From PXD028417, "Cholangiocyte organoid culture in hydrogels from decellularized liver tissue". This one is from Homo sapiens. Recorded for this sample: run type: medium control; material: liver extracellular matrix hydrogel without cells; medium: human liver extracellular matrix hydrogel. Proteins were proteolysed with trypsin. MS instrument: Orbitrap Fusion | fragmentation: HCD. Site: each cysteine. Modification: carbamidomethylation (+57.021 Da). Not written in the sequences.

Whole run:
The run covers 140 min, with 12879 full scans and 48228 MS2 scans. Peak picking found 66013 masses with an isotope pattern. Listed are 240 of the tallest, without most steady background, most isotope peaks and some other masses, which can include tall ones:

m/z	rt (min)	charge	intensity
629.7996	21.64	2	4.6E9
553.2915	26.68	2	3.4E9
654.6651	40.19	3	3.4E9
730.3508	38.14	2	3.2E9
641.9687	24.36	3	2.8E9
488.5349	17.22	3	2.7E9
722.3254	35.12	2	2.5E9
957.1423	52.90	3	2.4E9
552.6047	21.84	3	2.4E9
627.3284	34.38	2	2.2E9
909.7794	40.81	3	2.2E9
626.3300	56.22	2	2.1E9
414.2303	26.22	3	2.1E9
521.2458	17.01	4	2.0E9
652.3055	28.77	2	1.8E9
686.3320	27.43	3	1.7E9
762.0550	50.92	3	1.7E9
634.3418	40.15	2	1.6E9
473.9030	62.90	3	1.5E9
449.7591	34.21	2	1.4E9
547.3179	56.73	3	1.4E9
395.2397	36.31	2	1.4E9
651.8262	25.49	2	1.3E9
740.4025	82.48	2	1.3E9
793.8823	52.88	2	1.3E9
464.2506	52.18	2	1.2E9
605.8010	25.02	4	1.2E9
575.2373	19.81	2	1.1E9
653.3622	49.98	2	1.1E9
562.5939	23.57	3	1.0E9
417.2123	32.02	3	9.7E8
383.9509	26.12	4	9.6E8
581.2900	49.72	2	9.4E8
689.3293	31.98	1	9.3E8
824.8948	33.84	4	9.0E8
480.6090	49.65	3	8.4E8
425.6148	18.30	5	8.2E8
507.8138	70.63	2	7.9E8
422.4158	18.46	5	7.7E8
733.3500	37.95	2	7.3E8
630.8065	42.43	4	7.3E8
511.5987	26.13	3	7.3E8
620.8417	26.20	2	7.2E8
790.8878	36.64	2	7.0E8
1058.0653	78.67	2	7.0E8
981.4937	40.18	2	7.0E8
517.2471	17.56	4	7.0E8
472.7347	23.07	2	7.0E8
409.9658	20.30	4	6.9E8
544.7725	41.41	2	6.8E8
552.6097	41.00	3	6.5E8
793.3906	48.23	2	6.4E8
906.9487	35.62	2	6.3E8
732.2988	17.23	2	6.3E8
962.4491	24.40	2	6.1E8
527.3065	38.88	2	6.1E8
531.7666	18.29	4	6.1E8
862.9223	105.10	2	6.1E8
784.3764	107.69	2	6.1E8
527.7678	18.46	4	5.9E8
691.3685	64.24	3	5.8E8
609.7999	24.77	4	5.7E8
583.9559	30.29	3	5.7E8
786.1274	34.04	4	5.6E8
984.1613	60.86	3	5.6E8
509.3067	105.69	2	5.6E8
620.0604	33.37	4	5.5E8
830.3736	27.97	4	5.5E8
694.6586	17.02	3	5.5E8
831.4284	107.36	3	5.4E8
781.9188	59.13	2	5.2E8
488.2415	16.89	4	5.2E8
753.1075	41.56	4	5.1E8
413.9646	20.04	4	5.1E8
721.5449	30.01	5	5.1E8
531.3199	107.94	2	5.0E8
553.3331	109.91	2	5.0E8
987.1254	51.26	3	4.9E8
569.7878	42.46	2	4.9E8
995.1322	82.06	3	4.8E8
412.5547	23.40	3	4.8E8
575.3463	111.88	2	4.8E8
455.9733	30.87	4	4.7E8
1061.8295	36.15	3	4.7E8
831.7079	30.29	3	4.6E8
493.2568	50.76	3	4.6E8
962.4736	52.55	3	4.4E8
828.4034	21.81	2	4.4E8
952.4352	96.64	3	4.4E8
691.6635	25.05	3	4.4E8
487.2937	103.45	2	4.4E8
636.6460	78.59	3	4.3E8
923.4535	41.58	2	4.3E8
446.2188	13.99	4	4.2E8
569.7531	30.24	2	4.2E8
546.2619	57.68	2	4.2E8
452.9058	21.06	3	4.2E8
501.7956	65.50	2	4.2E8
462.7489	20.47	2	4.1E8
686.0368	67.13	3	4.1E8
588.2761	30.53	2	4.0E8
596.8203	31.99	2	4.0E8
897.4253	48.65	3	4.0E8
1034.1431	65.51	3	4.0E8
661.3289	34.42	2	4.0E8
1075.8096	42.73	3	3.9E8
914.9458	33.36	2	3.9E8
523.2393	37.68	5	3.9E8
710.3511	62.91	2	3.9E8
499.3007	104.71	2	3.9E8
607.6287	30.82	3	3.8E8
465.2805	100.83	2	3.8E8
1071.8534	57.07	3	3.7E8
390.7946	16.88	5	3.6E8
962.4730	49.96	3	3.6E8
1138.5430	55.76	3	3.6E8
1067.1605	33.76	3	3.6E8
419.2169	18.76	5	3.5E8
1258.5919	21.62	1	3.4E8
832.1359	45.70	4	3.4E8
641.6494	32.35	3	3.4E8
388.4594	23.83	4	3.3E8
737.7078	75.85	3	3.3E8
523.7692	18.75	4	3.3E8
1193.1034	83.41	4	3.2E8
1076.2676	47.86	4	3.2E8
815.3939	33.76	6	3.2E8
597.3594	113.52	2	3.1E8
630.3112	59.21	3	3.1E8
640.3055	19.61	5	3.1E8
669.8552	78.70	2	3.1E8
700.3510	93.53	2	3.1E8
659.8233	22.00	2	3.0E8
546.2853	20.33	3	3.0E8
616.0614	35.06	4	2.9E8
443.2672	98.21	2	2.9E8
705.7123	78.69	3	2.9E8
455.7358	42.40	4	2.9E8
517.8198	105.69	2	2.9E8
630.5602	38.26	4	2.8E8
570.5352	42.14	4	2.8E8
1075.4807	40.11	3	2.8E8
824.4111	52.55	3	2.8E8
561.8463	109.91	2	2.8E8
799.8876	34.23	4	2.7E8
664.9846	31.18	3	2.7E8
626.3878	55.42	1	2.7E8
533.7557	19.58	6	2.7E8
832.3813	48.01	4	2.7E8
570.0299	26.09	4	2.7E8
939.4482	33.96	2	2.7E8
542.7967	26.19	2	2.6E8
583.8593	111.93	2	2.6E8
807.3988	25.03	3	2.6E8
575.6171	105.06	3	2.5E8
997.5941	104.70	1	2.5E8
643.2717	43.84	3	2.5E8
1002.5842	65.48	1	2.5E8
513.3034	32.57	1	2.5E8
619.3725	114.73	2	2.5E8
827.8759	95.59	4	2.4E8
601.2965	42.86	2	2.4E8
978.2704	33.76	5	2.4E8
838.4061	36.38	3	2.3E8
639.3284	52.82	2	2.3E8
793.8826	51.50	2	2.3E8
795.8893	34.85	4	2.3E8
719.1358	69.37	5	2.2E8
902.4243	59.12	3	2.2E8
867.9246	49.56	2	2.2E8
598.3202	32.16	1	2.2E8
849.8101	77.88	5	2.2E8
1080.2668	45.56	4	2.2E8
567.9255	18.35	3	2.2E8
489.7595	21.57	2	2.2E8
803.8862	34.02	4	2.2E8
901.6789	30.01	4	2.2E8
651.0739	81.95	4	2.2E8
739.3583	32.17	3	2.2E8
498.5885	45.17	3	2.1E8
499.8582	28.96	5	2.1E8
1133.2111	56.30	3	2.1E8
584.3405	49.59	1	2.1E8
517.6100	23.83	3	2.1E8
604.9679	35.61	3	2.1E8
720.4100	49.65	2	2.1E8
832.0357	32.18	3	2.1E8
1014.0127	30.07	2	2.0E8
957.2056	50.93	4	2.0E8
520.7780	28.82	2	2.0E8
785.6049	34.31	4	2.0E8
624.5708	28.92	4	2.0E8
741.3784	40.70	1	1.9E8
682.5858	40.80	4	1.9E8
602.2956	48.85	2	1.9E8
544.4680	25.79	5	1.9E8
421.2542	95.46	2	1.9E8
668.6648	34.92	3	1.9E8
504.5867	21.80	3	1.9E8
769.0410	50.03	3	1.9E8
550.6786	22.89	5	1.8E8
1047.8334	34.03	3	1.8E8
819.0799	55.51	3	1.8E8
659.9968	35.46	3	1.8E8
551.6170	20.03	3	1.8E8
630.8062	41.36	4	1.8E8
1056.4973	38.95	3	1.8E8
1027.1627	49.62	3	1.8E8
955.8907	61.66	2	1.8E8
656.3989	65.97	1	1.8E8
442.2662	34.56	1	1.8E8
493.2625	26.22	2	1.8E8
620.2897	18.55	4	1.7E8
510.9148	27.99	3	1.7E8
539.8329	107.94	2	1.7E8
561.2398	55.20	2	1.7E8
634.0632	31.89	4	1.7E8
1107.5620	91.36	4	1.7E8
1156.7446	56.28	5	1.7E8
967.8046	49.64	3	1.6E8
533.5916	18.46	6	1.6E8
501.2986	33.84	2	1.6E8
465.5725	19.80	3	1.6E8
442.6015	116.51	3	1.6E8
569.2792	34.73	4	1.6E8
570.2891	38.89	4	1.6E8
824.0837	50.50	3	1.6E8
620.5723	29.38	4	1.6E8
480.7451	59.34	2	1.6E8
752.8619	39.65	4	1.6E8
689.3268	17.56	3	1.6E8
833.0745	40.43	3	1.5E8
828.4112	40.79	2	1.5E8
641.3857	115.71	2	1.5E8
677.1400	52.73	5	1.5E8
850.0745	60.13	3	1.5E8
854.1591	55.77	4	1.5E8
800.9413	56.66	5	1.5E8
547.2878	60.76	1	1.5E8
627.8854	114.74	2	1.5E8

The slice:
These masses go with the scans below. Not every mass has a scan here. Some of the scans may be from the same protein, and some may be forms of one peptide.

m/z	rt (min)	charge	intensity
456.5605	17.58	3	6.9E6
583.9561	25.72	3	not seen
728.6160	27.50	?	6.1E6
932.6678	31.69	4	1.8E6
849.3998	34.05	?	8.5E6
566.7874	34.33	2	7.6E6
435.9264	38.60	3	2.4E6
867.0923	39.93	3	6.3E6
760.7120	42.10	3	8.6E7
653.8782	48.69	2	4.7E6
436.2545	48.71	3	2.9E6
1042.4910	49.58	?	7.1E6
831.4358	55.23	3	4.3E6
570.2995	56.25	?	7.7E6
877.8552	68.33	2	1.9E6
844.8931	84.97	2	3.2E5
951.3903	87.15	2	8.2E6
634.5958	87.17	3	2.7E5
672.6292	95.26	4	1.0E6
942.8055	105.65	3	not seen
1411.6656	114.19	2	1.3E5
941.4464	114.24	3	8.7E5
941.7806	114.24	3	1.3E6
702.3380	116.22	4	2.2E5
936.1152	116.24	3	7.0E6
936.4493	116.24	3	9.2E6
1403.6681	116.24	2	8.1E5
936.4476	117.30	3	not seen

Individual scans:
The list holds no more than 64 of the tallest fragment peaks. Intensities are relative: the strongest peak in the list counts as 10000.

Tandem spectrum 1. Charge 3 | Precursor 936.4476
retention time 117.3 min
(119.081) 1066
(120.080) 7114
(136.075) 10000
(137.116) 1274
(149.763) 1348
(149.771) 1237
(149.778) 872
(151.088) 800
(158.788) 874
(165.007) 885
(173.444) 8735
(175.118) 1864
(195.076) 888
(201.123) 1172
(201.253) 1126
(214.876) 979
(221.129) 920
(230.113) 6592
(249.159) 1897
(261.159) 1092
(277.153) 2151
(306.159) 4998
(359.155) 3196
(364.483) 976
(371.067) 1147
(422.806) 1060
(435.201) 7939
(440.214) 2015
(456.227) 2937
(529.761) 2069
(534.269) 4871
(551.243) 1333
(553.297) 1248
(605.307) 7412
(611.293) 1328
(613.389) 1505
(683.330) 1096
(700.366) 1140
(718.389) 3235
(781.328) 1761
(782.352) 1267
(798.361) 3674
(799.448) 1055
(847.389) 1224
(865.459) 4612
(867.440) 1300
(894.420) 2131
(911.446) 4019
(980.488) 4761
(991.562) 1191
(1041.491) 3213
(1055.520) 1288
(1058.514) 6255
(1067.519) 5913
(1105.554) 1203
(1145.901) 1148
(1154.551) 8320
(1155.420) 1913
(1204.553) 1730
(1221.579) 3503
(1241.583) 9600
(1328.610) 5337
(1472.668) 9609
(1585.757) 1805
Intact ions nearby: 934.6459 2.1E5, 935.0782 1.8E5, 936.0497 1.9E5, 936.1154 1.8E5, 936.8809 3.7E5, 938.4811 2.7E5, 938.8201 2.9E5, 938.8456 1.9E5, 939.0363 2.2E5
Peak identities:
175.118 → y1 +R
306.159 → y2 +M
435.201 → y3 +E
534.269 → y4 +V
605.307 → y5 +A
718.389 → y6 +L
865.459 → y7 +F
980.488 → y8 +D
1067.519 → y9 +S
230.113 → b2 +TQ
359.155 → b3 +E
798.361 → b7
911.446 → b8 +L
1058.514 → b9 +F
1221.579 → b10 +Y
611.293 → y11-H2O^2
781.328 → b7-NH3
894.420 → b8-NH3
1041.491 → b9-NH3
1204.553 → b10-NH3
249.159 → internal-YL-CO
261.159 → internal-LF
277.153 → internal-YL
440.214 → internal-PDNL
553.297 → internal-PDNLL
700.366 → internal-PDNLLF
120.080 → immonium F
136.075 → immonium Y
Call: TQEPDNLLFYLGSSTASDFLAVEMR via the M+3 peak (90%)
Source protein: Laminin subunit alpha-1 (LAMA1, P25391)

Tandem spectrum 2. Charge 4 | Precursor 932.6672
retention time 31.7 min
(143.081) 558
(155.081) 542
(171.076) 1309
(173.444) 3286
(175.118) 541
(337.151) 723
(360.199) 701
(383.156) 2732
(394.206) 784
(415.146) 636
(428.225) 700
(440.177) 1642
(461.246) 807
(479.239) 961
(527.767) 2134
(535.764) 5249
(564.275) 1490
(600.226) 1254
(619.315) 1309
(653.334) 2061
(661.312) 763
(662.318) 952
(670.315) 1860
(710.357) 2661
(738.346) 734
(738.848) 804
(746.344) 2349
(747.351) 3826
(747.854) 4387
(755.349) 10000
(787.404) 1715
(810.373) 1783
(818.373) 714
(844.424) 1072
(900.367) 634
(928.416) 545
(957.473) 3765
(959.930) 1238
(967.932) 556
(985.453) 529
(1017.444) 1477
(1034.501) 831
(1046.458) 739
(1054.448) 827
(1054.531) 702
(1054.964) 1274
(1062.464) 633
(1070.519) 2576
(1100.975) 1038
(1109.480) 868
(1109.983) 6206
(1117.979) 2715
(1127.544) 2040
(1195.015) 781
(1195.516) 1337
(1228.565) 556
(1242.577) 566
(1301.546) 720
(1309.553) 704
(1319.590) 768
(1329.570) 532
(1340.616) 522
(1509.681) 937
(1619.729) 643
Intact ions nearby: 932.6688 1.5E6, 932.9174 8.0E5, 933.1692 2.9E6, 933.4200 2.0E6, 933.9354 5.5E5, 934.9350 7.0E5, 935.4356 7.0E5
Peak identities:
175.118 → y1 +R
360.199 → y3 +GQ
461.246 → y4 +T
619.315 → y6 +GT
787.404 → y8 +PA
394.206 → y8^2
844.424 → y9 +G
957.473 → y10 +P[+15.9949]
479.239 → y10^2
1070.519 → y11 +P[+15.9949]
535.764 → y11^2
1127.544 → y12 +G
564.275 → y12^2
1242.577 → y13 +D
670.315 → y14^2 +P
1509.681 → y16 +P[+15.9949]G
755.349 → y16^2
1054.964 → y22^2
428.225 → b4
653.334 → b7 +GPA
710.357 → b8 +G
1034.501 → b12
1319.590 → b15 +P[+15.9949]GD
1619.729 → b18 +KGD
810.373 → b18^2
959.930 → b21^2 +P[+15.9949]GE
1017.444 → b22^2 +D
1109.983 → b24^2 +GQ
1195.015 → b26^2 +P[+15.9949]G
1329.570 → b29^2 +PDG
661.312 → y14-H2O^2
746.344 → y16-H2O^2
1100.975 → b24-H2O^2
928.416 → prec-NH3^4
143.081 → internal-P[+15.9949]G-CO
155.081 → internal-GP
171.076 → internal-P[+15.9949]G
383.156 → internal-P[+15.9949]GPD
415.146 → internal-DP[+15.9949]GE
440.177 → internal-P[+15.9949]GPDG
600.226 → internal-P[+15.9949]GEDGQ
1195.516 → b26^2 iso1
Call: VGDRGPAGPP[+15.9949]GGP[+15.9949]GDKGDP[+15.9949]GEDGQP[+15.9949]GPDGP[+15.9949]P[+15.9949]GPAGTTGQR (65%)
Source protein: Collagen alpha-2(V) chain (COL5A2, P05997), if the peptide is right

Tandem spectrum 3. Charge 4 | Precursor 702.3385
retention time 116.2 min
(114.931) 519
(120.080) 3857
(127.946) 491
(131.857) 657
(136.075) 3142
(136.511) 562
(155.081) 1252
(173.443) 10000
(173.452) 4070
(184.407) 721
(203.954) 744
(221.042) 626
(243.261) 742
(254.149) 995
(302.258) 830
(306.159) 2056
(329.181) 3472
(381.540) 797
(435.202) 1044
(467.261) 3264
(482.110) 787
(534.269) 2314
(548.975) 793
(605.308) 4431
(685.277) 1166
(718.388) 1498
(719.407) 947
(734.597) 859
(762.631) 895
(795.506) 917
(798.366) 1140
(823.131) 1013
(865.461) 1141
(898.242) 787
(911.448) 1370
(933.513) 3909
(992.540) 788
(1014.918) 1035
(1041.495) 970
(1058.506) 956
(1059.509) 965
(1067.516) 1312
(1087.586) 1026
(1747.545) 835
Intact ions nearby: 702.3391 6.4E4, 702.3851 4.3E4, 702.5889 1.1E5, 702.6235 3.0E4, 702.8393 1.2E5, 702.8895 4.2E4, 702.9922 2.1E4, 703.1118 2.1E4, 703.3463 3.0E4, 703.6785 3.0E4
Peak identities:
306.159 → y2 +MR
435.202 → y3 +E
534.269 → y4 +V
605.308 → y5 +A
718.388 → y6 +L
865.461 → y7 +F
1067.516 → y9 +SD
685.277 → b6
798.366 → b7 +L
911.448 → b8 +L
1058.506 → b9 +F
1041.495 → b9-NH3
120.080 → immonium F
136.075 → immonium Y
1059.509 → b9 iso1
Call: TQEPDNLLFYLGSSTASDFLAVEMR via the M+2 peak (85%)
Source protein: Laminin subunit alpha-1 (LAMA1, P25391)

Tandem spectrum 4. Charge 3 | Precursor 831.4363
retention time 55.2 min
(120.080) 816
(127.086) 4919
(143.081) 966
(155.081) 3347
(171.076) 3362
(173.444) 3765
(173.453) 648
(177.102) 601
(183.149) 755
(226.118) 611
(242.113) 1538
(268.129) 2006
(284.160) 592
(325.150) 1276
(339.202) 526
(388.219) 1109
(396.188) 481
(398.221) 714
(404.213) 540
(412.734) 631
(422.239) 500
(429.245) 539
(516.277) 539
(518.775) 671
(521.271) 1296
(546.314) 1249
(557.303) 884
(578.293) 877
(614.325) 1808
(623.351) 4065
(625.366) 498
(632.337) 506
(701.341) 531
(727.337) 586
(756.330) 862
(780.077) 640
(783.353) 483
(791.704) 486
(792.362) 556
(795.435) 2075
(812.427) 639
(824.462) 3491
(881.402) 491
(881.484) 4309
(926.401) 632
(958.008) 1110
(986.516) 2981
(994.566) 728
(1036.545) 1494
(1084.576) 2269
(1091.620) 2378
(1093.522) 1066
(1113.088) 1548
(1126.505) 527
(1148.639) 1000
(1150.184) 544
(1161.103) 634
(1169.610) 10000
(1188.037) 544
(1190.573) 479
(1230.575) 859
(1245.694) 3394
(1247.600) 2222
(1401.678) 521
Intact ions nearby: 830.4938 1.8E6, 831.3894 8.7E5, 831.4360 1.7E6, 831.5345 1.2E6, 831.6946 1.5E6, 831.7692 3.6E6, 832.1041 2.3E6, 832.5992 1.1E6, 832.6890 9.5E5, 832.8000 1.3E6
Peak identities:
557.303 → y5
614.325 → y6 +G
824.462 → y8 +PI
412.734 → y8^2
881.484 → y9 +G
994.566 → y10 +L
1091.620 → y11 +P
546.314 → y11^2
1148.639 → y12 +G
1245.694 → y13 +P
623.351 → y13^2
958.008 → y20^2
986.516 → y21^2 +G
1084.576 → y23^2 +PV
1113.088 → y24^2 +G
1169.610 → y25^2 +P[+15.9949]
780.077 → y25^3
812.427 → y26^3 +P
155.081 → b2 +GP
268.129 → b3 +P[+15.9949]
325.150 → b4 +G
521.271 → b6 +PV
578.293 → b7 +G
1247.600 → b14
1401.678 → b16 +PG
701.341 → b16^2
1161.103 → y25-NH3^2
1230.575 → b14-NH3
127.086 → a2
143.081 → internal-P[+15.9949]G-CO
171.076 → internal-P[+15.9949]G
242.113 → internal-GPS
284.160 → internal-IGP[+15.9949]
422.239 → internal-PGPLG
Call: GPP[+15.9949]GPVGPSGKEGNPGPLGPIGP[+15.9949]P[+15.9949]GVR (75%)
Source protein: Collagen alpha-2(V) chain (COL5A2, P05997), if the peptide is right

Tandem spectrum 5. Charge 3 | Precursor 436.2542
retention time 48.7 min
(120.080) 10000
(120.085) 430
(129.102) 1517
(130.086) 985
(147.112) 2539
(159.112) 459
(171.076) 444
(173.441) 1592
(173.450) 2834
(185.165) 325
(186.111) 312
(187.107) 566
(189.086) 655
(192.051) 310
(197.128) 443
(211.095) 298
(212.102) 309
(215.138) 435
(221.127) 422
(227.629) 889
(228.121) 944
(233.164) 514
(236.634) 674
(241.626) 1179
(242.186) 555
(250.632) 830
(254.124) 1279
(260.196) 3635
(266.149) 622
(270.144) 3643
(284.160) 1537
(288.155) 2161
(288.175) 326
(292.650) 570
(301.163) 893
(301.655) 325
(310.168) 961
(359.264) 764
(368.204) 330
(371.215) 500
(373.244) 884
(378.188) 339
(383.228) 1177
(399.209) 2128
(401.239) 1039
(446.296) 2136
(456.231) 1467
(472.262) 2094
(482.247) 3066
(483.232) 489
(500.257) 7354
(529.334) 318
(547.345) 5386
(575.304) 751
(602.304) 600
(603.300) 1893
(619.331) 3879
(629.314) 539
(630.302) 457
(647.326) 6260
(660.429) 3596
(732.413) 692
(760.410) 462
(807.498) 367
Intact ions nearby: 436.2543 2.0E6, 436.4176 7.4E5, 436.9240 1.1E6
Peak identities:
147.112 → y1 +K
260.196 → y2 +I
359.264 → y3 +V
446.296 → y4 +S
547.345 → y5 +T
660.429 → y6 +I
807.498 → y7 +F
399.209 → b3 +NRQ
500.257 → b4 +T
250.632 → b4^2
647.326 → b5 +F
760.410 → b6 +I
129.102 → y1-H2O
130.086 → y1-NH3
242.186 → y2-H2O
215.138 → y4-NH3^2
529.334 → y5-H2O
254.124 → b2-NH3
482.247 → b4-H2O
483.232 → b4-NH3
241.626 → b4-H2O^2
629.314 → b5-H2O
630.302 → b5-NH3
371.215 → a3
472.262 → a4
619.331 → a5
732.413 → a6
159.112 → internal-SV-CO
171.076 → internal-TS-H2O
187.107 → internal-SV
189.086 → internal-TS
270.144 → internal-TSV-H2O
288.155 → internal-TSV
401.239 → internal-ITSV
120.080 → immonium F
Call: NRQTFITSVIK (99%)
Source protein: Acidic mammalian chitinase (CHIA, Q9BZP6)

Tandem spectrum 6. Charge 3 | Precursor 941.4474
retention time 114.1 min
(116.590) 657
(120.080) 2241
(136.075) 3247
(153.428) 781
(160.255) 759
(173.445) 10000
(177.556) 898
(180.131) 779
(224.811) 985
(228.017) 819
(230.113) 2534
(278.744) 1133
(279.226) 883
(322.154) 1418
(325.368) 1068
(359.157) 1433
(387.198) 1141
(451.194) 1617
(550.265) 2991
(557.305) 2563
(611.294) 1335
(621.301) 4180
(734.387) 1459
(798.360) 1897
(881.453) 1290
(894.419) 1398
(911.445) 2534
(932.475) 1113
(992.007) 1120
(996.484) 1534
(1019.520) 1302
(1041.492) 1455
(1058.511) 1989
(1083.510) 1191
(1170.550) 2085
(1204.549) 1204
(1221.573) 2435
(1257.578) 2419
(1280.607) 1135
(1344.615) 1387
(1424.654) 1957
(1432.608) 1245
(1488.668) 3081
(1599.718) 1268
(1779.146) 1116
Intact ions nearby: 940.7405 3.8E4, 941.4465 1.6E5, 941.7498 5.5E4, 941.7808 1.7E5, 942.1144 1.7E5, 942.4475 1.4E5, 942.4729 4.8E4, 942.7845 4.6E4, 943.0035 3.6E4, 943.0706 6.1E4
Peak identities:
322.154 → y2 +M[+15.9949]R
451.194 → y3 +E
550.265 → y4 +V
621.301 → y5 +A
734.387 → y6 +L
881.453 → y7 +F
996.484 → y8 +D
1083.510 → y9 +S
230.113 → b2 +TQ
359.157 → b3 +E
798.360 → b7
911.445 → b8 +L
1058.511 → b9 +F
1221.573 → b10 +Y
387.198 → y3-CH4SO
557.305 → y5-CH4SO
932.475 → y8-CH4SO
1019.520 → y9-CH4SO
894.419 → b8-NH3
1041.492 → b9-NH3
1204.549 → b10-NH3
120.080 → immonium F
136.075 → immonium Y
Call: TQEPDNLLFYLGSSTASDFLAVEM[+15.9949]R via the M+2 peak (90%)
Source protein: Laminin subunit alpha-1 (LAMA1, P25391)

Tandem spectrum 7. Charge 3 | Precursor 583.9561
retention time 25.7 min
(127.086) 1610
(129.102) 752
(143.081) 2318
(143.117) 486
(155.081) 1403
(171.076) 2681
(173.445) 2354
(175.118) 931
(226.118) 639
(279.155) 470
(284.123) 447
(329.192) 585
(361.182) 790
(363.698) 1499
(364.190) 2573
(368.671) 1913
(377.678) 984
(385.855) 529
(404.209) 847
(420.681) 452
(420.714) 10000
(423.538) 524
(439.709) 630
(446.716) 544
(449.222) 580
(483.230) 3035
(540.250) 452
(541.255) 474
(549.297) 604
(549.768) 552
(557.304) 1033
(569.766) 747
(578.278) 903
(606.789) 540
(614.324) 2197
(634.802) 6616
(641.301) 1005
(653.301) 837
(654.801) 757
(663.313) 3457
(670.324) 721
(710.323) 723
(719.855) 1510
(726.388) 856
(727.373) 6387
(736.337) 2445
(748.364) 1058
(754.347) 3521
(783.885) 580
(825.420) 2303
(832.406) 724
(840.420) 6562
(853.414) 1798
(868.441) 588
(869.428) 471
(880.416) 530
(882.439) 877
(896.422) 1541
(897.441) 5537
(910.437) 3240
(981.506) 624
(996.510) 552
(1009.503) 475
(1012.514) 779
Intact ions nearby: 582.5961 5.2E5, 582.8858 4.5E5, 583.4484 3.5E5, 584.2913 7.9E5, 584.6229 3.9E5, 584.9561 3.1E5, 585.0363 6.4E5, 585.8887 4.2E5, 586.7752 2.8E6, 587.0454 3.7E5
Peak identities:
175.118 → y1 +R
361.182 → y3 +GE
557.304 → y5 +PV
279.155 → y5^2
614.324 → y6 +G
727.373 → y7 +P[+15.9949]
364.190 → y7^2
840.420 → y8 +P[+15.9949]
420.714 → y8^2
897.441 → y9 +G
449.222 → y9^2
996.510 → y10 +V
155.081 → b2 +GP
483.230 → b5 +RGD
653.301 → b7 +P[+15.9949]G
754.347 → b8 +T
377.678 → b8^2
853.414 → b9 +V
910.437 → b10 +G
880.416 → y9-NH3
736.337 → b8-H2O
368.671 → b8-H2O^2
446.716 → b10-H2O^2
127.086 → a2
825.420 → a9
882.439 → a10
578.278 → prec-NH3^3
143.081 → internal-P[+15.9949]G-CO
171.076 → internal-P[+15.9949]G
284.123 → internal-GP[+15.9949]P[+15.9949]
Call: GPRGDP[+15.9949]GTVGP[+15.9949]P[+15.9949]GPVGER (75%)
Source protein: Collagen alpha-2(V) chain (COL5A2, P05997), if the peptide is right

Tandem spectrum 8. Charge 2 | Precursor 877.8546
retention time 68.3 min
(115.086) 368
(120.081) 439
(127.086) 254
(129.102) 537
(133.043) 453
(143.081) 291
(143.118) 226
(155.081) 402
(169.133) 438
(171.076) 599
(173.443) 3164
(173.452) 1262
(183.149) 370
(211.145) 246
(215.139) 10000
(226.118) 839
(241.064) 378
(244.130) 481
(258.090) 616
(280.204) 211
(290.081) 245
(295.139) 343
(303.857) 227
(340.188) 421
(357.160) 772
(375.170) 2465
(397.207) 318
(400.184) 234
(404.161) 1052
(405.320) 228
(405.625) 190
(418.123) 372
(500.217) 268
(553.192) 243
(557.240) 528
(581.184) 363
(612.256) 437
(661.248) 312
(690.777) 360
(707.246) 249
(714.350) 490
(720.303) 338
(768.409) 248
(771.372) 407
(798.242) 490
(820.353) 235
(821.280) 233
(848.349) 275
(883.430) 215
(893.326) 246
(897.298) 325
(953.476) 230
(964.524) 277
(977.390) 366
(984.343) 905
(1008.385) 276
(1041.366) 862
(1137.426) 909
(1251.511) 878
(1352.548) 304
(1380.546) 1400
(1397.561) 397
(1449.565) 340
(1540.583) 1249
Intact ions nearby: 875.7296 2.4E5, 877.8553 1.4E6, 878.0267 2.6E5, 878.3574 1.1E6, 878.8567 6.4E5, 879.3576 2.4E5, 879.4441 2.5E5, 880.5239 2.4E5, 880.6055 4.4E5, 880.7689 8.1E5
Peak identities:
215.139 → y2 +PV
375.170 → y3 +C
714.350 → y6 +PLE
771.372 → y7 +G
820.353 → y13^2
244.130 → b2 +DK
404.161 → b3 +C
661.248 → b5 +PC
821.280 → b6 +C
984.343 → b7 +Y
1041.366 → b8 +G
1251.511 → b10 +PL
1380.546 → b11 +E
690.777 → b11^2
1540.583 → b12 +C
357.160 → y3-H2O
226.118 → b2-H2O
1352.548 → a11
127.086 → internal-GP-CO
155.081 → internal-GP
183.149 → internal-PL-CO
211.145 → internal-PL
258.090 → internal-CP
290.081 → internal-EC
340.188 → internal-PLE
397.207 → internal-GPLE
418.123 → internal-CPC
500.217 → internal-PLEC
581.184 → internal-PCCY
133.043 → immonium C(cam)
Call: DKCPCCYGPLECPV (99%)
Source protein: Collagen alpha-3(VI) chain (COL6A3, P12111)

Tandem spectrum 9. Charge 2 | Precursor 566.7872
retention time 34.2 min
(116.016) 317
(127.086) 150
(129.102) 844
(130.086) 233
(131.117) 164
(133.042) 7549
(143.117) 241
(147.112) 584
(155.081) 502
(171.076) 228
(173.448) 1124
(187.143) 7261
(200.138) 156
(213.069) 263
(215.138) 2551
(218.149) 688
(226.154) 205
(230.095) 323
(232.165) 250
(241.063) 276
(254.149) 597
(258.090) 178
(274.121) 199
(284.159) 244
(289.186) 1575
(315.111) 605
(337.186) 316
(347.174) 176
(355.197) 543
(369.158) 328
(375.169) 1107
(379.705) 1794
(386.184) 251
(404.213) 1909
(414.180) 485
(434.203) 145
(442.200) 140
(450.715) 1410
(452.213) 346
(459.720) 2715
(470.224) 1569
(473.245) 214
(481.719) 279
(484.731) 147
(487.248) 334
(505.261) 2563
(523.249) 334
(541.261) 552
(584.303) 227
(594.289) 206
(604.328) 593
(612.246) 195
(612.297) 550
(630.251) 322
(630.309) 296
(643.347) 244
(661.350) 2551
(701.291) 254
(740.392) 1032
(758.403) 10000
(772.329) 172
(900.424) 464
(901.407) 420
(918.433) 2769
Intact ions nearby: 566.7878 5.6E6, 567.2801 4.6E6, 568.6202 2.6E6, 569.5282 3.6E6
Peak identities:
147.112 → y1 +K
218.149 → y2 +A
289.186 → y3 +A
404.213 → y4 +D
505.261 → y5 +T
604.328 → y6 +V
661.350 → y7 +G
758.403 → y8 +P
379.705 → y8^2
918.433 → y9 +C
459.720 → y9^2
215.138 → b2 +TL
375.169 → b3 +C
129.102 → y1-H2O
130.086 → y1-NH3
200.138 → y2-H2O
487.248 → y5-H2O
740.392 → y8-H2O
900.424 → y9-H2O
901.407 → y9-NH3
450.715 → y9-H2O^2
187.143 → a2
347.174 → a3
127.086 → internal-PG-CO
155.081 → internal-PG
230.095 → internal-CP-CO
254.149 → internal-PGV
258.090 → internal-CP
274.121 → internal-LC
315.111 → internal-CPG
355.197 → internal-PGVT
414.180 → internal-CPGV
470.224 → internal-PGVTD
541.261 → internal-PGVTDA
133.042 → immonium C(cam)
Call: TLCPGVTDAAK (99%)
Source protein: Collagen alpha-3(VI) chain (COL6A3, P12111)

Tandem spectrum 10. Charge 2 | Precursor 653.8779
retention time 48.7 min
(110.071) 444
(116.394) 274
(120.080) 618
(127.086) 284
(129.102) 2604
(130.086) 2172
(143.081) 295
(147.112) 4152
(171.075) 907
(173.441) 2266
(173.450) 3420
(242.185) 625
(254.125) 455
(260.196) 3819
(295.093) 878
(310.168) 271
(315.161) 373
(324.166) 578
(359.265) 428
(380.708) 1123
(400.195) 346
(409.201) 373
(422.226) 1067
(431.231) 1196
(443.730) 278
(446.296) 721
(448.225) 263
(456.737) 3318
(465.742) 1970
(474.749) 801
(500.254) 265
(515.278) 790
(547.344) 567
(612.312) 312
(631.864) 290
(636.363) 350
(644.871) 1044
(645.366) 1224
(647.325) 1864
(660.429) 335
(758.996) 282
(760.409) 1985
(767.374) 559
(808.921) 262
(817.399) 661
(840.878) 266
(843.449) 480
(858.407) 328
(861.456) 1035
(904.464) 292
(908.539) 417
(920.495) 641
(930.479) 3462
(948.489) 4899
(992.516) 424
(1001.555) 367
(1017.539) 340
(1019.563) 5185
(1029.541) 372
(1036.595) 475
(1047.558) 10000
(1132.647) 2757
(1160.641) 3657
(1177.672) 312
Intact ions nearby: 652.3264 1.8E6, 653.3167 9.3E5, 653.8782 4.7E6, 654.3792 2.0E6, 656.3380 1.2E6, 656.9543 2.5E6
The same neutral mass as scan 5, at another charge and at about the same time. Shared peaks include that scan's b5, b6, y1, y2, y3, y4, y5 and y6.
Peak identities:
147.112 → y1 +K
260.196 → y2 +I
359.265 → y3 +V
446.296 → y4 +S
547.344 → y5 +T
660.429 → y6 +I
908.539 → y8 +TF
1036.595 → y9 +Q
500.254 → b4
647.325 → b5 +F
324.166 → b5^2
760.409 → b6 +I
380.708 → b6^2
861.456 → b7 +T
431.231 → b7^2
948.489 → b8 +S
474.749 → b8^2
1047.558 → b9 +V
1160.641 → b10 +I
129.102 → y1-H2O
130.086 → y1-NH3
242.185 → y2-H2O
254.125 → b2-NH3
315.161 → b5-H2O^2
843.449 → b7-H2O
422.226 → b7-H2O^2
930.479 → b8-H2O
465.742 → b8-H2O^2
1029.541 → b9-H2O
515.278 → b9-H2O^2
920.495 → a8
1019.563 → a9
1132.647 → a10
644.871 → prec-H2O^2
645.366 → prec-NH3^2
120.080 → immonium F
Call: NRQTFITSVIK (99%)
Source protein: Acidic mammalian chitinase (CHIA, Q9BZP6)

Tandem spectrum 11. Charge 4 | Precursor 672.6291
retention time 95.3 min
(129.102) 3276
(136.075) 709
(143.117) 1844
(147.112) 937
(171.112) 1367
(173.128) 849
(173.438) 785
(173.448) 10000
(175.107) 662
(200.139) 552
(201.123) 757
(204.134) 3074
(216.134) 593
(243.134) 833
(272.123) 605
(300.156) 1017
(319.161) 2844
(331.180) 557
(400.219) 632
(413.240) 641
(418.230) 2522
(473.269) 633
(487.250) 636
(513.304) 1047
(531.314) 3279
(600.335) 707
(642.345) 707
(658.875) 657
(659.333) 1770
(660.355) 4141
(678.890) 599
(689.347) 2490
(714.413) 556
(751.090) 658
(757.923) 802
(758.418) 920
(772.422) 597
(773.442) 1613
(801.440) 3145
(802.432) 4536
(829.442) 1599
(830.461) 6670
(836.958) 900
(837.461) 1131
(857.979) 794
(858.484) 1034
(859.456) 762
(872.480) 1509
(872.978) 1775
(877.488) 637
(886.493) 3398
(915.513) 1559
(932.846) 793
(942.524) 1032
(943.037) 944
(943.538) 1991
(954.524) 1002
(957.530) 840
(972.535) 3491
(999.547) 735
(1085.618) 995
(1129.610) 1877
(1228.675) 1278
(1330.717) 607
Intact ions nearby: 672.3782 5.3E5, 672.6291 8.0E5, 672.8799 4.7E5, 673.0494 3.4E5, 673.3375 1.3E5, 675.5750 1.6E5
Peak identities:
147.112 → y1 +K
204.134 → y2 +G
319.161 → y3 +D
418.230 → y4 +V
531.314 → y5 +L
660.355 → y6 +E
773.442 → y7 +L
830.461 → y8 +G
943.538 → y9 +I
1129.610 → y11 +DA
1228.675 → y12 +V
678.890 → y13^2 +K
714.413 → y14^2 +A
129.102 → y1-H2O
400.219 → y4-H2O
513.304 → y5-H2O
642.345 → y6-H2O
272.123 → internal-VDG
300.156 → internal-DAI
413.240 → internal-IGLE
Call: TSSQNGVLLGISTAKVDAIGLELVDGK via the M+2 peak (75%) / TSSQN[+0.9840]GVLLGISTAKVDAIGLELVDGK via the M+1 peak (10%)
Source protein: Laminin subunit alpha-1 (LAMA1, P25391)

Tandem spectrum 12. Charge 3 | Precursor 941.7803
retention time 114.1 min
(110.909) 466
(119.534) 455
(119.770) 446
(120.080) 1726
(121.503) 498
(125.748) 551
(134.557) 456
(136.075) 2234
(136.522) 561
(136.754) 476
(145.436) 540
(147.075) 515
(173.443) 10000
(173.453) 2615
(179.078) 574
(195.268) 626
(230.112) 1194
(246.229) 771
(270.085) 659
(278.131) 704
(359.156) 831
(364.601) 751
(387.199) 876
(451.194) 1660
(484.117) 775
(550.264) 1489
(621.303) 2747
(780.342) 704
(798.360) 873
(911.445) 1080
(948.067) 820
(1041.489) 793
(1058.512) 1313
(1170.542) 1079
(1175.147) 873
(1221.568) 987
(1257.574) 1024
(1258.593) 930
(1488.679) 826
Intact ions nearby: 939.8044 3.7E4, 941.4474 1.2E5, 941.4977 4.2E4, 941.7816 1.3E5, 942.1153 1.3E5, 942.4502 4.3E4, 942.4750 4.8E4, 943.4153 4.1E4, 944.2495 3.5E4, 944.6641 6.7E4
Peak identities:
451.194 → y3 +EM[+15.9949]R
550.264 → y4 +V
621.303 → y5 +A
230.112 → b2 +TQ
359.156 → b3 +E
798.360 → b7
911.445 → b8 +L
1058.512 → b9 +F
1221.568 → b10 +Y
387.199 → y3-CH4SO
780.342 → b7-H2O
1041.489 → b9-NH3
120.080 → immonium F
136.075 → immonium Y
Call: TQEPDNLLFYLGSSTASDFLAVEM[+15.9949]R via the M+3 peak (90%)
Source protein: Laminin subunit alpha-1 (LAMA1, P25391)

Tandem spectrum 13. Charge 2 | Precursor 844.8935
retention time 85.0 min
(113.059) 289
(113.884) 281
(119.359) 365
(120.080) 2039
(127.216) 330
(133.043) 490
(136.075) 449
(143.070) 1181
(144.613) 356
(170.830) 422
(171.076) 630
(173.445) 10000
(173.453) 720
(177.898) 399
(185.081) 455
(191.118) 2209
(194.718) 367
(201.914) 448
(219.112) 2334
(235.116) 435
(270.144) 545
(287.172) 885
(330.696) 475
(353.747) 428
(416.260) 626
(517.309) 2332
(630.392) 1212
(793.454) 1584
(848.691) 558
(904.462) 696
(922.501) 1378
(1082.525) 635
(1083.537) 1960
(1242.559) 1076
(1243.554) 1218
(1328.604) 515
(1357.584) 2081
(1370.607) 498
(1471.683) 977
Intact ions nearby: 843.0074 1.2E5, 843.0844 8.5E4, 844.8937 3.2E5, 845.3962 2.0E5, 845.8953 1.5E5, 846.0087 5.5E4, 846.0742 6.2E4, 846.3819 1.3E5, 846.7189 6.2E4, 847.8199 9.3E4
Peak identities:
416.260 → y3 +QLR
517.309 → y4 +T
630.392 → y5 +I
793.454 → y6 +Y
922.501 → y7 +E
1082.525 → y8 +C
1242.559 → y9 +C
1357.584 → y10 +D
219.112 → b2 +AF
191.118 → a2
120.080 → immonium F
133.043 → immonium C(cam)
136.075 → immonium Y
1243.554 → y9 iso1
Call: AFLDCCEYITQLR (99%)
Source protein: Complement C3 (C3, Q2UVX4, Bos taurus), a common contaminant

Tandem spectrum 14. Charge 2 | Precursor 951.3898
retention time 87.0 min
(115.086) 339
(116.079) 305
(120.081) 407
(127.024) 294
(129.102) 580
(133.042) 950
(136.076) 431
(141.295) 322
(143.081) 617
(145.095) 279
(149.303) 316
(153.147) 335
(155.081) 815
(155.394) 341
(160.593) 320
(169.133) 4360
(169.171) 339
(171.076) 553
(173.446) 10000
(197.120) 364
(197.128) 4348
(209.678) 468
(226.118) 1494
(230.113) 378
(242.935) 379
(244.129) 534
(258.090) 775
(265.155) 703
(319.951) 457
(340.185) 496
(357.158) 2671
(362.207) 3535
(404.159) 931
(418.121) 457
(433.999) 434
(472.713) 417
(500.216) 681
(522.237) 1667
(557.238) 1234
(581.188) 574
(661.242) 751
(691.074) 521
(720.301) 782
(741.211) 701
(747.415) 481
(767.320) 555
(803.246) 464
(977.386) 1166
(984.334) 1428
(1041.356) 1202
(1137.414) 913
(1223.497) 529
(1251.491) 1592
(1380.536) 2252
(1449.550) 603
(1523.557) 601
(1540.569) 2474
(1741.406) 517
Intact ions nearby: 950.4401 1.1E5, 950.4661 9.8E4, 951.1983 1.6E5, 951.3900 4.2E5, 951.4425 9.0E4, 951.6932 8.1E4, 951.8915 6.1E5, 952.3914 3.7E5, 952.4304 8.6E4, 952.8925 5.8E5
Compared with scan 8, this peptide measures about 147.07 Da heavier. Shared peaks include that scan's b2, b3, b5, b7, b8, b10, b11 and b12. Moved by the same mass: scan 8's y2 to 362.207 (y3 here), y3 to 522.237 (y4 here).
Peak identities:
265.155 → y2 +VF
362.207 → y3 +P
522.237 → y4 +C
244.129 → b2 +DK
404.159 → b3 +C
661.242 → b5 +PC
984.334 → b7 +CY
1041.356 → b8 +G
1251.491 → b10 +PL
1380.536 → b11 +E
1540.569 → b12 +C
226.118 → b2-H2O
1223.497 → a10
340.185 → internal-PLE
357.158 → internal-CPV
418.121 → internal-CPC
500.216 → internal-PLEC
581.188 → internal-PCCY
120.081 → immonium F
133.042 → immonium C(cam)
136.076 → immonium Y
Call: DKCPCCYGPLECPVF (99%)
Source protein: Collagen alpha-3(VI) chain (COL6A3, P12111)

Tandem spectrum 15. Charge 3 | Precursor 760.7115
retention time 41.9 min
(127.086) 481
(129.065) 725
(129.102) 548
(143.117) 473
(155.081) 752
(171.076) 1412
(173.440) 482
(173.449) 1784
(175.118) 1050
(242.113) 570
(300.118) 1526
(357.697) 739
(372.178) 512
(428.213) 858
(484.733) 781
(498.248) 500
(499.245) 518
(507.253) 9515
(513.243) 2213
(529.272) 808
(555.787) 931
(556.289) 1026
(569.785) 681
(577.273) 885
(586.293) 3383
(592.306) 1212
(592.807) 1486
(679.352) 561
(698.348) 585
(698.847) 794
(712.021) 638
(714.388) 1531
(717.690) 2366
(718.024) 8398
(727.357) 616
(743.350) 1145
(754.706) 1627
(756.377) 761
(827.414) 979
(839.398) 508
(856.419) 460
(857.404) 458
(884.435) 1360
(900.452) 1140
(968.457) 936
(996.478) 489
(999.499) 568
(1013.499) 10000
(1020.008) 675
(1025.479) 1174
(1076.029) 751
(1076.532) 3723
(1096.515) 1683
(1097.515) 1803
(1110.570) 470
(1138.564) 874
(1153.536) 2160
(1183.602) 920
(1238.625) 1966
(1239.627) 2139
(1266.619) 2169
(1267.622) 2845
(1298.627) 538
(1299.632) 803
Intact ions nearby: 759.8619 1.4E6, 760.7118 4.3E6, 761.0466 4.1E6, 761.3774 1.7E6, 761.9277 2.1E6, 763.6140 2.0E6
Peak identities: no ion series assigned
Call: no confident match

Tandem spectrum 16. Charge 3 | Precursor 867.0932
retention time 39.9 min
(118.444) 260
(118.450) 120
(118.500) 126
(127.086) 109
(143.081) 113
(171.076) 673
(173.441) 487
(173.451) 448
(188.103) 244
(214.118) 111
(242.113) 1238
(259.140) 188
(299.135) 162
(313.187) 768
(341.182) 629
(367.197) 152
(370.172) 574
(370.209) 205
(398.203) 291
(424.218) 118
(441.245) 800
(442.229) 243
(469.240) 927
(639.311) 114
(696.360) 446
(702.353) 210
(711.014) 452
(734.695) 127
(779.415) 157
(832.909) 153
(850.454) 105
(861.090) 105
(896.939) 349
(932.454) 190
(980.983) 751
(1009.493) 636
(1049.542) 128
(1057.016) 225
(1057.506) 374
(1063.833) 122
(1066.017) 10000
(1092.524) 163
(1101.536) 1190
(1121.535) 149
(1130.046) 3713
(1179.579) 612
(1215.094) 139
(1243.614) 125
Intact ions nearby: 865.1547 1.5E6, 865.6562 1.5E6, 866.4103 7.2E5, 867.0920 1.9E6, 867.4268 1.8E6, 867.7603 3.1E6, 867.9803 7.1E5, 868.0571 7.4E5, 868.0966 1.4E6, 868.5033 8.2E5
Peak identities: no ion series assigned
Call: none found

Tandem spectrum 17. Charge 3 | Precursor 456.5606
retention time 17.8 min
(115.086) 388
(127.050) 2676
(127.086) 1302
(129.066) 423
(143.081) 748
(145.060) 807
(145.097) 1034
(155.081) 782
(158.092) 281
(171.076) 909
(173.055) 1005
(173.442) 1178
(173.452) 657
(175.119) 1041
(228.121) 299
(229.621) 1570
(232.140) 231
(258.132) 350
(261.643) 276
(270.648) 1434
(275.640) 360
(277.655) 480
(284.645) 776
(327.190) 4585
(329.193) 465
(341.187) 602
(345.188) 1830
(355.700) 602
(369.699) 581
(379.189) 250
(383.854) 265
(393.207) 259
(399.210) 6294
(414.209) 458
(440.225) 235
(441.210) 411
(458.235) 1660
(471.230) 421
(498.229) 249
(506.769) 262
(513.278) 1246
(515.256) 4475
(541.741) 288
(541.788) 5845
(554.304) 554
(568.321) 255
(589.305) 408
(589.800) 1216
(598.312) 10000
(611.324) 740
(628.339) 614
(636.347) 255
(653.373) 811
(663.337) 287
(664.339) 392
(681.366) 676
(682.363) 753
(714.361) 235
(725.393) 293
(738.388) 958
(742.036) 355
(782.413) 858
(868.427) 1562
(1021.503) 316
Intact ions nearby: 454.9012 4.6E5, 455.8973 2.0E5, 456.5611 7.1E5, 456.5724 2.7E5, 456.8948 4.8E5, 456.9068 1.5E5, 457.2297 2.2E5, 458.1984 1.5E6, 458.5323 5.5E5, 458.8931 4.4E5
Peak identities:
175.119 → y1 +R
232.140 → y2 +G
345.188 → y3 +P[+15.9949]
458.235 → y4 +P[+15.9949]
229.621 → y4^2
515.256 → y5 +G
258.132 → y5^2
628.339 → y6 +I
725.393 → y7 +P
782.413 → y8 +G
513.278 → y10^2 +SR
541.788 → y11^2 +G
598.312 → y12^2 +P[+15.9949]
399.210 → y12^3
173.055 → b2 +GD
158.092 → y1-NH3
440.225 → y4-H2O
441.210 → y4-NH3
498.229 → y5-NH3
589.305 → y12-H2O^2
589.800 → y12-NH3^2
145.060 → a2
127.086 → internal-GP-CO
143.081 → internal-P[+15.9949]G-CO
155.081 → internal-GP
171.076 → internal-P[+15.9949]G
414.209 → internal-P[+15.9949]GSR
471.230 → internal-P[+15.9949]GSRG
Call: GDP[+15.9949]GSRGPIGP[+15.9949]P[+15.9949]GR (90%)
Source protein: Collagen alpha-2(V) chain (COL5A2, P05997)

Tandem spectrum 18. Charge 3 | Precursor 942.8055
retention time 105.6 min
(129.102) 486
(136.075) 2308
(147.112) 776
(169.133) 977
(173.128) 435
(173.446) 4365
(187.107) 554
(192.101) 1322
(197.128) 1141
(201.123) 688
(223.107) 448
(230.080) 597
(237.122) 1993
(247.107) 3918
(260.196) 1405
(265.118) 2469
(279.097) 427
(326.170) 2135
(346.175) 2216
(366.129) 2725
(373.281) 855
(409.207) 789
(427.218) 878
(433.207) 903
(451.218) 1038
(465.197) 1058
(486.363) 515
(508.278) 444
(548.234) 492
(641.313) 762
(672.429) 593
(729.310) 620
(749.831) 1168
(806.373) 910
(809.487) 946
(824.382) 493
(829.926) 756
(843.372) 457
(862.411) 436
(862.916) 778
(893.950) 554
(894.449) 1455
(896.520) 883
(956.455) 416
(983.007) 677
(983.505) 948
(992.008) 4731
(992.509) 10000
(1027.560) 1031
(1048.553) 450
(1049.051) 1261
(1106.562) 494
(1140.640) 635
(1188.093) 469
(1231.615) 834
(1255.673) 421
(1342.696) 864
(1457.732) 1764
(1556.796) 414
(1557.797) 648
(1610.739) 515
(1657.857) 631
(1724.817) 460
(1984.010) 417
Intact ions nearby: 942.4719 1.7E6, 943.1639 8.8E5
Peak identities:
147.112 → y1 +K
260.196 → y2 +I
373.281 → y3 +I
1557.797 → y14
829.926 → y15^2 +T
894.449 → y16^2 +E
1984.010 → y18 +PV
992.509 → y18^2
1049.051 → y19^2 +I
1106.562 → y20^2 +D
1188.093 → y21^2 +Y
1231.615 → y22^2 +S
265.118 → b2 +YT
451.218 → b4 +VS
729.310 → b6 +YD
129.102 → y1-H2O
983.505 → y18-H2O^2
247.107 → b2-H2O
346.175 → b3-H2O
433.207 → b4-H2O
824.382 → b7-H2O
237.122 → a2
169.133 → internal-PV-CO
173.128 → internal-TV-CO
187.107 → internal-VS
197.128 → internal-PV
201.123 → internal-TV
279.097 → internal-YD
326.170 → internal-DIP
366.129 → internal-SYD
427.218 → internal-PVET
465.197 → internal-VSYD
641.313 → internal-PVETVD
136.075 → immonium Y
Call: YTVSYDIPVETVDSNLM[+15.9949]SHADVIIK via the M+1 peak (98%)
Source protein: Laminin subunit alpha-1 (LAMA1, P25391)

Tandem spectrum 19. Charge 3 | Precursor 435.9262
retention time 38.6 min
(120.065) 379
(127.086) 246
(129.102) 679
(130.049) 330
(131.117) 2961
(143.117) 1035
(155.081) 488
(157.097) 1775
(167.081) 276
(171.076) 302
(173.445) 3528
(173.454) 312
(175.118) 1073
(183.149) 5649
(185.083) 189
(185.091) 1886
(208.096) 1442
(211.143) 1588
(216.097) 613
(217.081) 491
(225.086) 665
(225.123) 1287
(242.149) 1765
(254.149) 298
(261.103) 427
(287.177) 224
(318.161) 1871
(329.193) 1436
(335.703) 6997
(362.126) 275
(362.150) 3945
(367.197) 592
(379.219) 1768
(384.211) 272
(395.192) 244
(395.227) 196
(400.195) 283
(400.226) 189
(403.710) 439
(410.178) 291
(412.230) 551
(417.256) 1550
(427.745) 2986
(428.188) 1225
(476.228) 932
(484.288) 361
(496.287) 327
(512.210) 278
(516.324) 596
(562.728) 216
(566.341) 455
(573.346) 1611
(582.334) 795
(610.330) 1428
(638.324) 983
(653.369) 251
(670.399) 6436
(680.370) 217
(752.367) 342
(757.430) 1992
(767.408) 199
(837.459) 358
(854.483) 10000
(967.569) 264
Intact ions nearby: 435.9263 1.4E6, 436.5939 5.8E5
Peak identities:
175.118 → y1 +R
417.256 → y4 +GGK
516.324 → y5 +V
573.346 → y6 +G
287.177 → y6^2
670.399 → y7 +P
335.703 → y7^2
757.430 → y8 +S
379.219 → y8^2
854.483 → y9 +P
427.745 → y9^2
967.569 → y10 +L
484.288 → y10^2
242.149 → b2 +LQ
400.226 → y4-NH3
653.369 → y7-NH3
837.459 → y9-NH3
225.123 → b2-NH3
127.086 → internal-PG-CO
129.102 → internal-GV-CO
155.081 → internal-PG
157.097 → internal-GV
167.081 → internal-PS-H2O
183.149 → internal-PL-CO
185.091 → internal-PS
211.143 → internal-PL
254.149 → internal-PGV
395.227 → internal-PLPS
496.287 → internal-PGVGGK
Call: LQPLPSPGVGGKR (99%)
Source protein: Collagen alpha-3(VI) chain (COL6A3, P12111)

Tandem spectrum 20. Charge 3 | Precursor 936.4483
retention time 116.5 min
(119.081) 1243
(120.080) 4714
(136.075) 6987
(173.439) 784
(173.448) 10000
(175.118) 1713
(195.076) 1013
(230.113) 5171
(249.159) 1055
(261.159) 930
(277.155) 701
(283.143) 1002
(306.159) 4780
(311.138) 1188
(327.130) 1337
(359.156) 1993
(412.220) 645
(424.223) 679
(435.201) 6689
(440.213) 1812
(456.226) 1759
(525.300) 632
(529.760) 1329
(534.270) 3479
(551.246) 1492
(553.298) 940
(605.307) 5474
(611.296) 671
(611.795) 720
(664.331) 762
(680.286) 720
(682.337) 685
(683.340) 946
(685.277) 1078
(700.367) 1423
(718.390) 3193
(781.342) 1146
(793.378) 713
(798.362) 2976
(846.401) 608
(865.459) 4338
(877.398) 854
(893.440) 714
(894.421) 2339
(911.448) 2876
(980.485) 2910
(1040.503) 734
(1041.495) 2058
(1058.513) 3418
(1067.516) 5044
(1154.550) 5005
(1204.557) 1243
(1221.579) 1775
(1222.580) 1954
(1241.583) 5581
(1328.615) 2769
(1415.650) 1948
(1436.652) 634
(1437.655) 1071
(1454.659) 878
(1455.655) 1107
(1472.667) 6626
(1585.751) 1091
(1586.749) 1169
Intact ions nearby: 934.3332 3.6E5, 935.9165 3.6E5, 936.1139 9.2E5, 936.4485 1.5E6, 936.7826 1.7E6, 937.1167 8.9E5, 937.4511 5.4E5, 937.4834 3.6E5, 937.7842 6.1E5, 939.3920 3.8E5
Peak identities:
175.118 → y1 +R
306.159 → y2 +M
435.201 → y3 +E
534.270 → y4 +V
605.307 → y5 +A
718.390 → y6 +L
865.459 → y7 +F
980.485 → y8 +D
1067.516 → y9 +S
230.113 → b2 +TQ
359.156 → b3 +E
685.277 → b6 +PDN
798.362 → b7 +L
911.448 → b8 +L
1058.513 → b9 +F
1221.579 → b10 +Y
424.223 → y7-H2O^2
1222.580 → y11-NH3
611.296 → y11-H2O^2
611.795 → y11-NH3^2
781.342 → b7-NH3
893.440 → b8-H2O
894.421 → b8-NH3
1040.503 → b9-H2O
1041.495 → b9-NH3
1204.557 → b10-NH3
249.159 → internal-YL-CO
261.159 → internal-LF
277.155 → internal-YL
283.143 → internal-FY-CO
311.138 → internal-FY
327.130 → internal-PDN
440.213 → internal-PDNL
553.298 → internal-PDNLL
700.367 → internal-PDNLLF
120.080 → immonium F
136.075 → immonium Y
Call: TQEPDNLLFYLGSSTASDFLAVEMR via the M+3 peak (90%)
Source protein: Laminin subunit alpha-1 (LAMA1, P25391)

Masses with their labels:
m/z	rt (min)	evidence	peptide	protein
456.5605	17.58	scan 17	GDP[+15.9949]GSRGPIGP[+15.9949]P[+15.9949]GR	COL5A2
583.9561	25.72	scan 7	GPRGDP[+15.9949]GTVGP[+15.9949]P[+15.9949]GPVGER (uncertain)	COL5A2, if the peptide is right
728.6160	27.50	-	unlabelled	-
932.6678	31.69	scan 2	VGDRGPAGPP[+15.9949]GGP[+15.9949]GDKGDP[+15.9949]GEDGQP[+15.9949]GPDGP[+15.9949]P[+15.9949]GPAGTTGQR (uncertain)	COL5A2, if the peptide is right
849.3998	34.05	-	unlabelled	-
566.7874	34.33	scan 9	TLCPGVTDAAK	COL6A3
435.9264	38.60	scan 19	LQPLPSPGVGGKR	COL6A3
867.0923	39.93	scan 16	unlabelled	-
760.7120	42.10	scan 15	unlabelled	-
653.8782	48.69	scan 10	NRQTFITSVIK	CHIA
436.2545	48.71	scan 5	NRQTFITSVIK	CHIA
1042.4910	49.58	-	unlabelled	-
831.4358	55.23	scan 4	GPP[+15.9949]GPVGPSGKEGNPGPLGPIGP[+15.9949]P[+15.9949]GVR (uncertain)	COL5A2, if the peptide is right
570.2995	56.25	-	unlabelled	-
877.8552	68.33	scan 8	DKCPCCYGPLECPV	COL6A3
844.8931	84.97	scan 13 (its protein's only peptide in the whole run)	AFLDCCEYITQLR	C3 of Bos taurus, a contaminant (rests on one peptide)
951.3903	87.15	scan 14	DKCPCCYGPLECPVF	COL6A3
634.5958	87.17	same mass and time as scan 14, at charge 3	DKCPCCYGPLECPVF	COL6A3
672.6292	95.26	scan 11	TSSQNGVLLGISTAKVDAIGLELVDGK via the M+2 peak (uncertain)	LAMA1
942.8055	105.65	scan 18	YTVSYDIPVETVDSNLM[+15.9949]SHADVIIK via the M+1 peak	LAMA1
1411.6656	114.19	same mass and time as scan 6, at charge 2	TQEPDNLLFYLGSSTASDFLAVEM[+15.9949]R via the M+2 peak	LAMA1
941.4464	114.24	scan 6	TQEPDNLLFYLGSSTASDFLAVEM[+15.9949]R via the M+2 peak	LAMA1
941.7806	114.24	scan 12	TQEPDNLLFYLGSSTASDFLAVEM[+15.9949]R via the M+3 peak	LAMA1
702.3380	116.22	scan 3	TQEPDNLLFYLGSSTASDFLAVEMR via the M+2 peak	LAMA1
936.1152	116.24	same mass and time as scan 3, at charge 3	TQEPDNLLFYLGSSTASDFLAVEMR via the M+2 peak	LAMA1
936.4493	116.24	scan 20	TQEPDNLLFYLGSSTASDFLAVEMR via the M+3 peak	LAMA1
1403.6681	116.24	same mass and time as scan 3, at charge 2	TQEPDNLLFYLGSSTASDFLAVEMR via the M+2 peak	LAMA1
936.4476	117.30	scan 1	TQEPDNLLFYLGSSTASDFLAVEMR via the M+3 peak	LAMA1

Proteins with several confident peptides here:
- Scans 1, 3, 6, 11, 12, 18 and 20: 3 peptides of Laminin subunit alpha-1 (LAMA1, P25391). These scans cover residues 589-613, 2148-2172 and 2922-2948 of its 3075 residues.
- Scans 8, 9, 14 and 19: 4 peptides of Collagen alpha-3(VI) chain (COL6A3, P12111). These scans cover residues 1220-1232, 1823-1833 and 2385-2399 of its 3177 residues.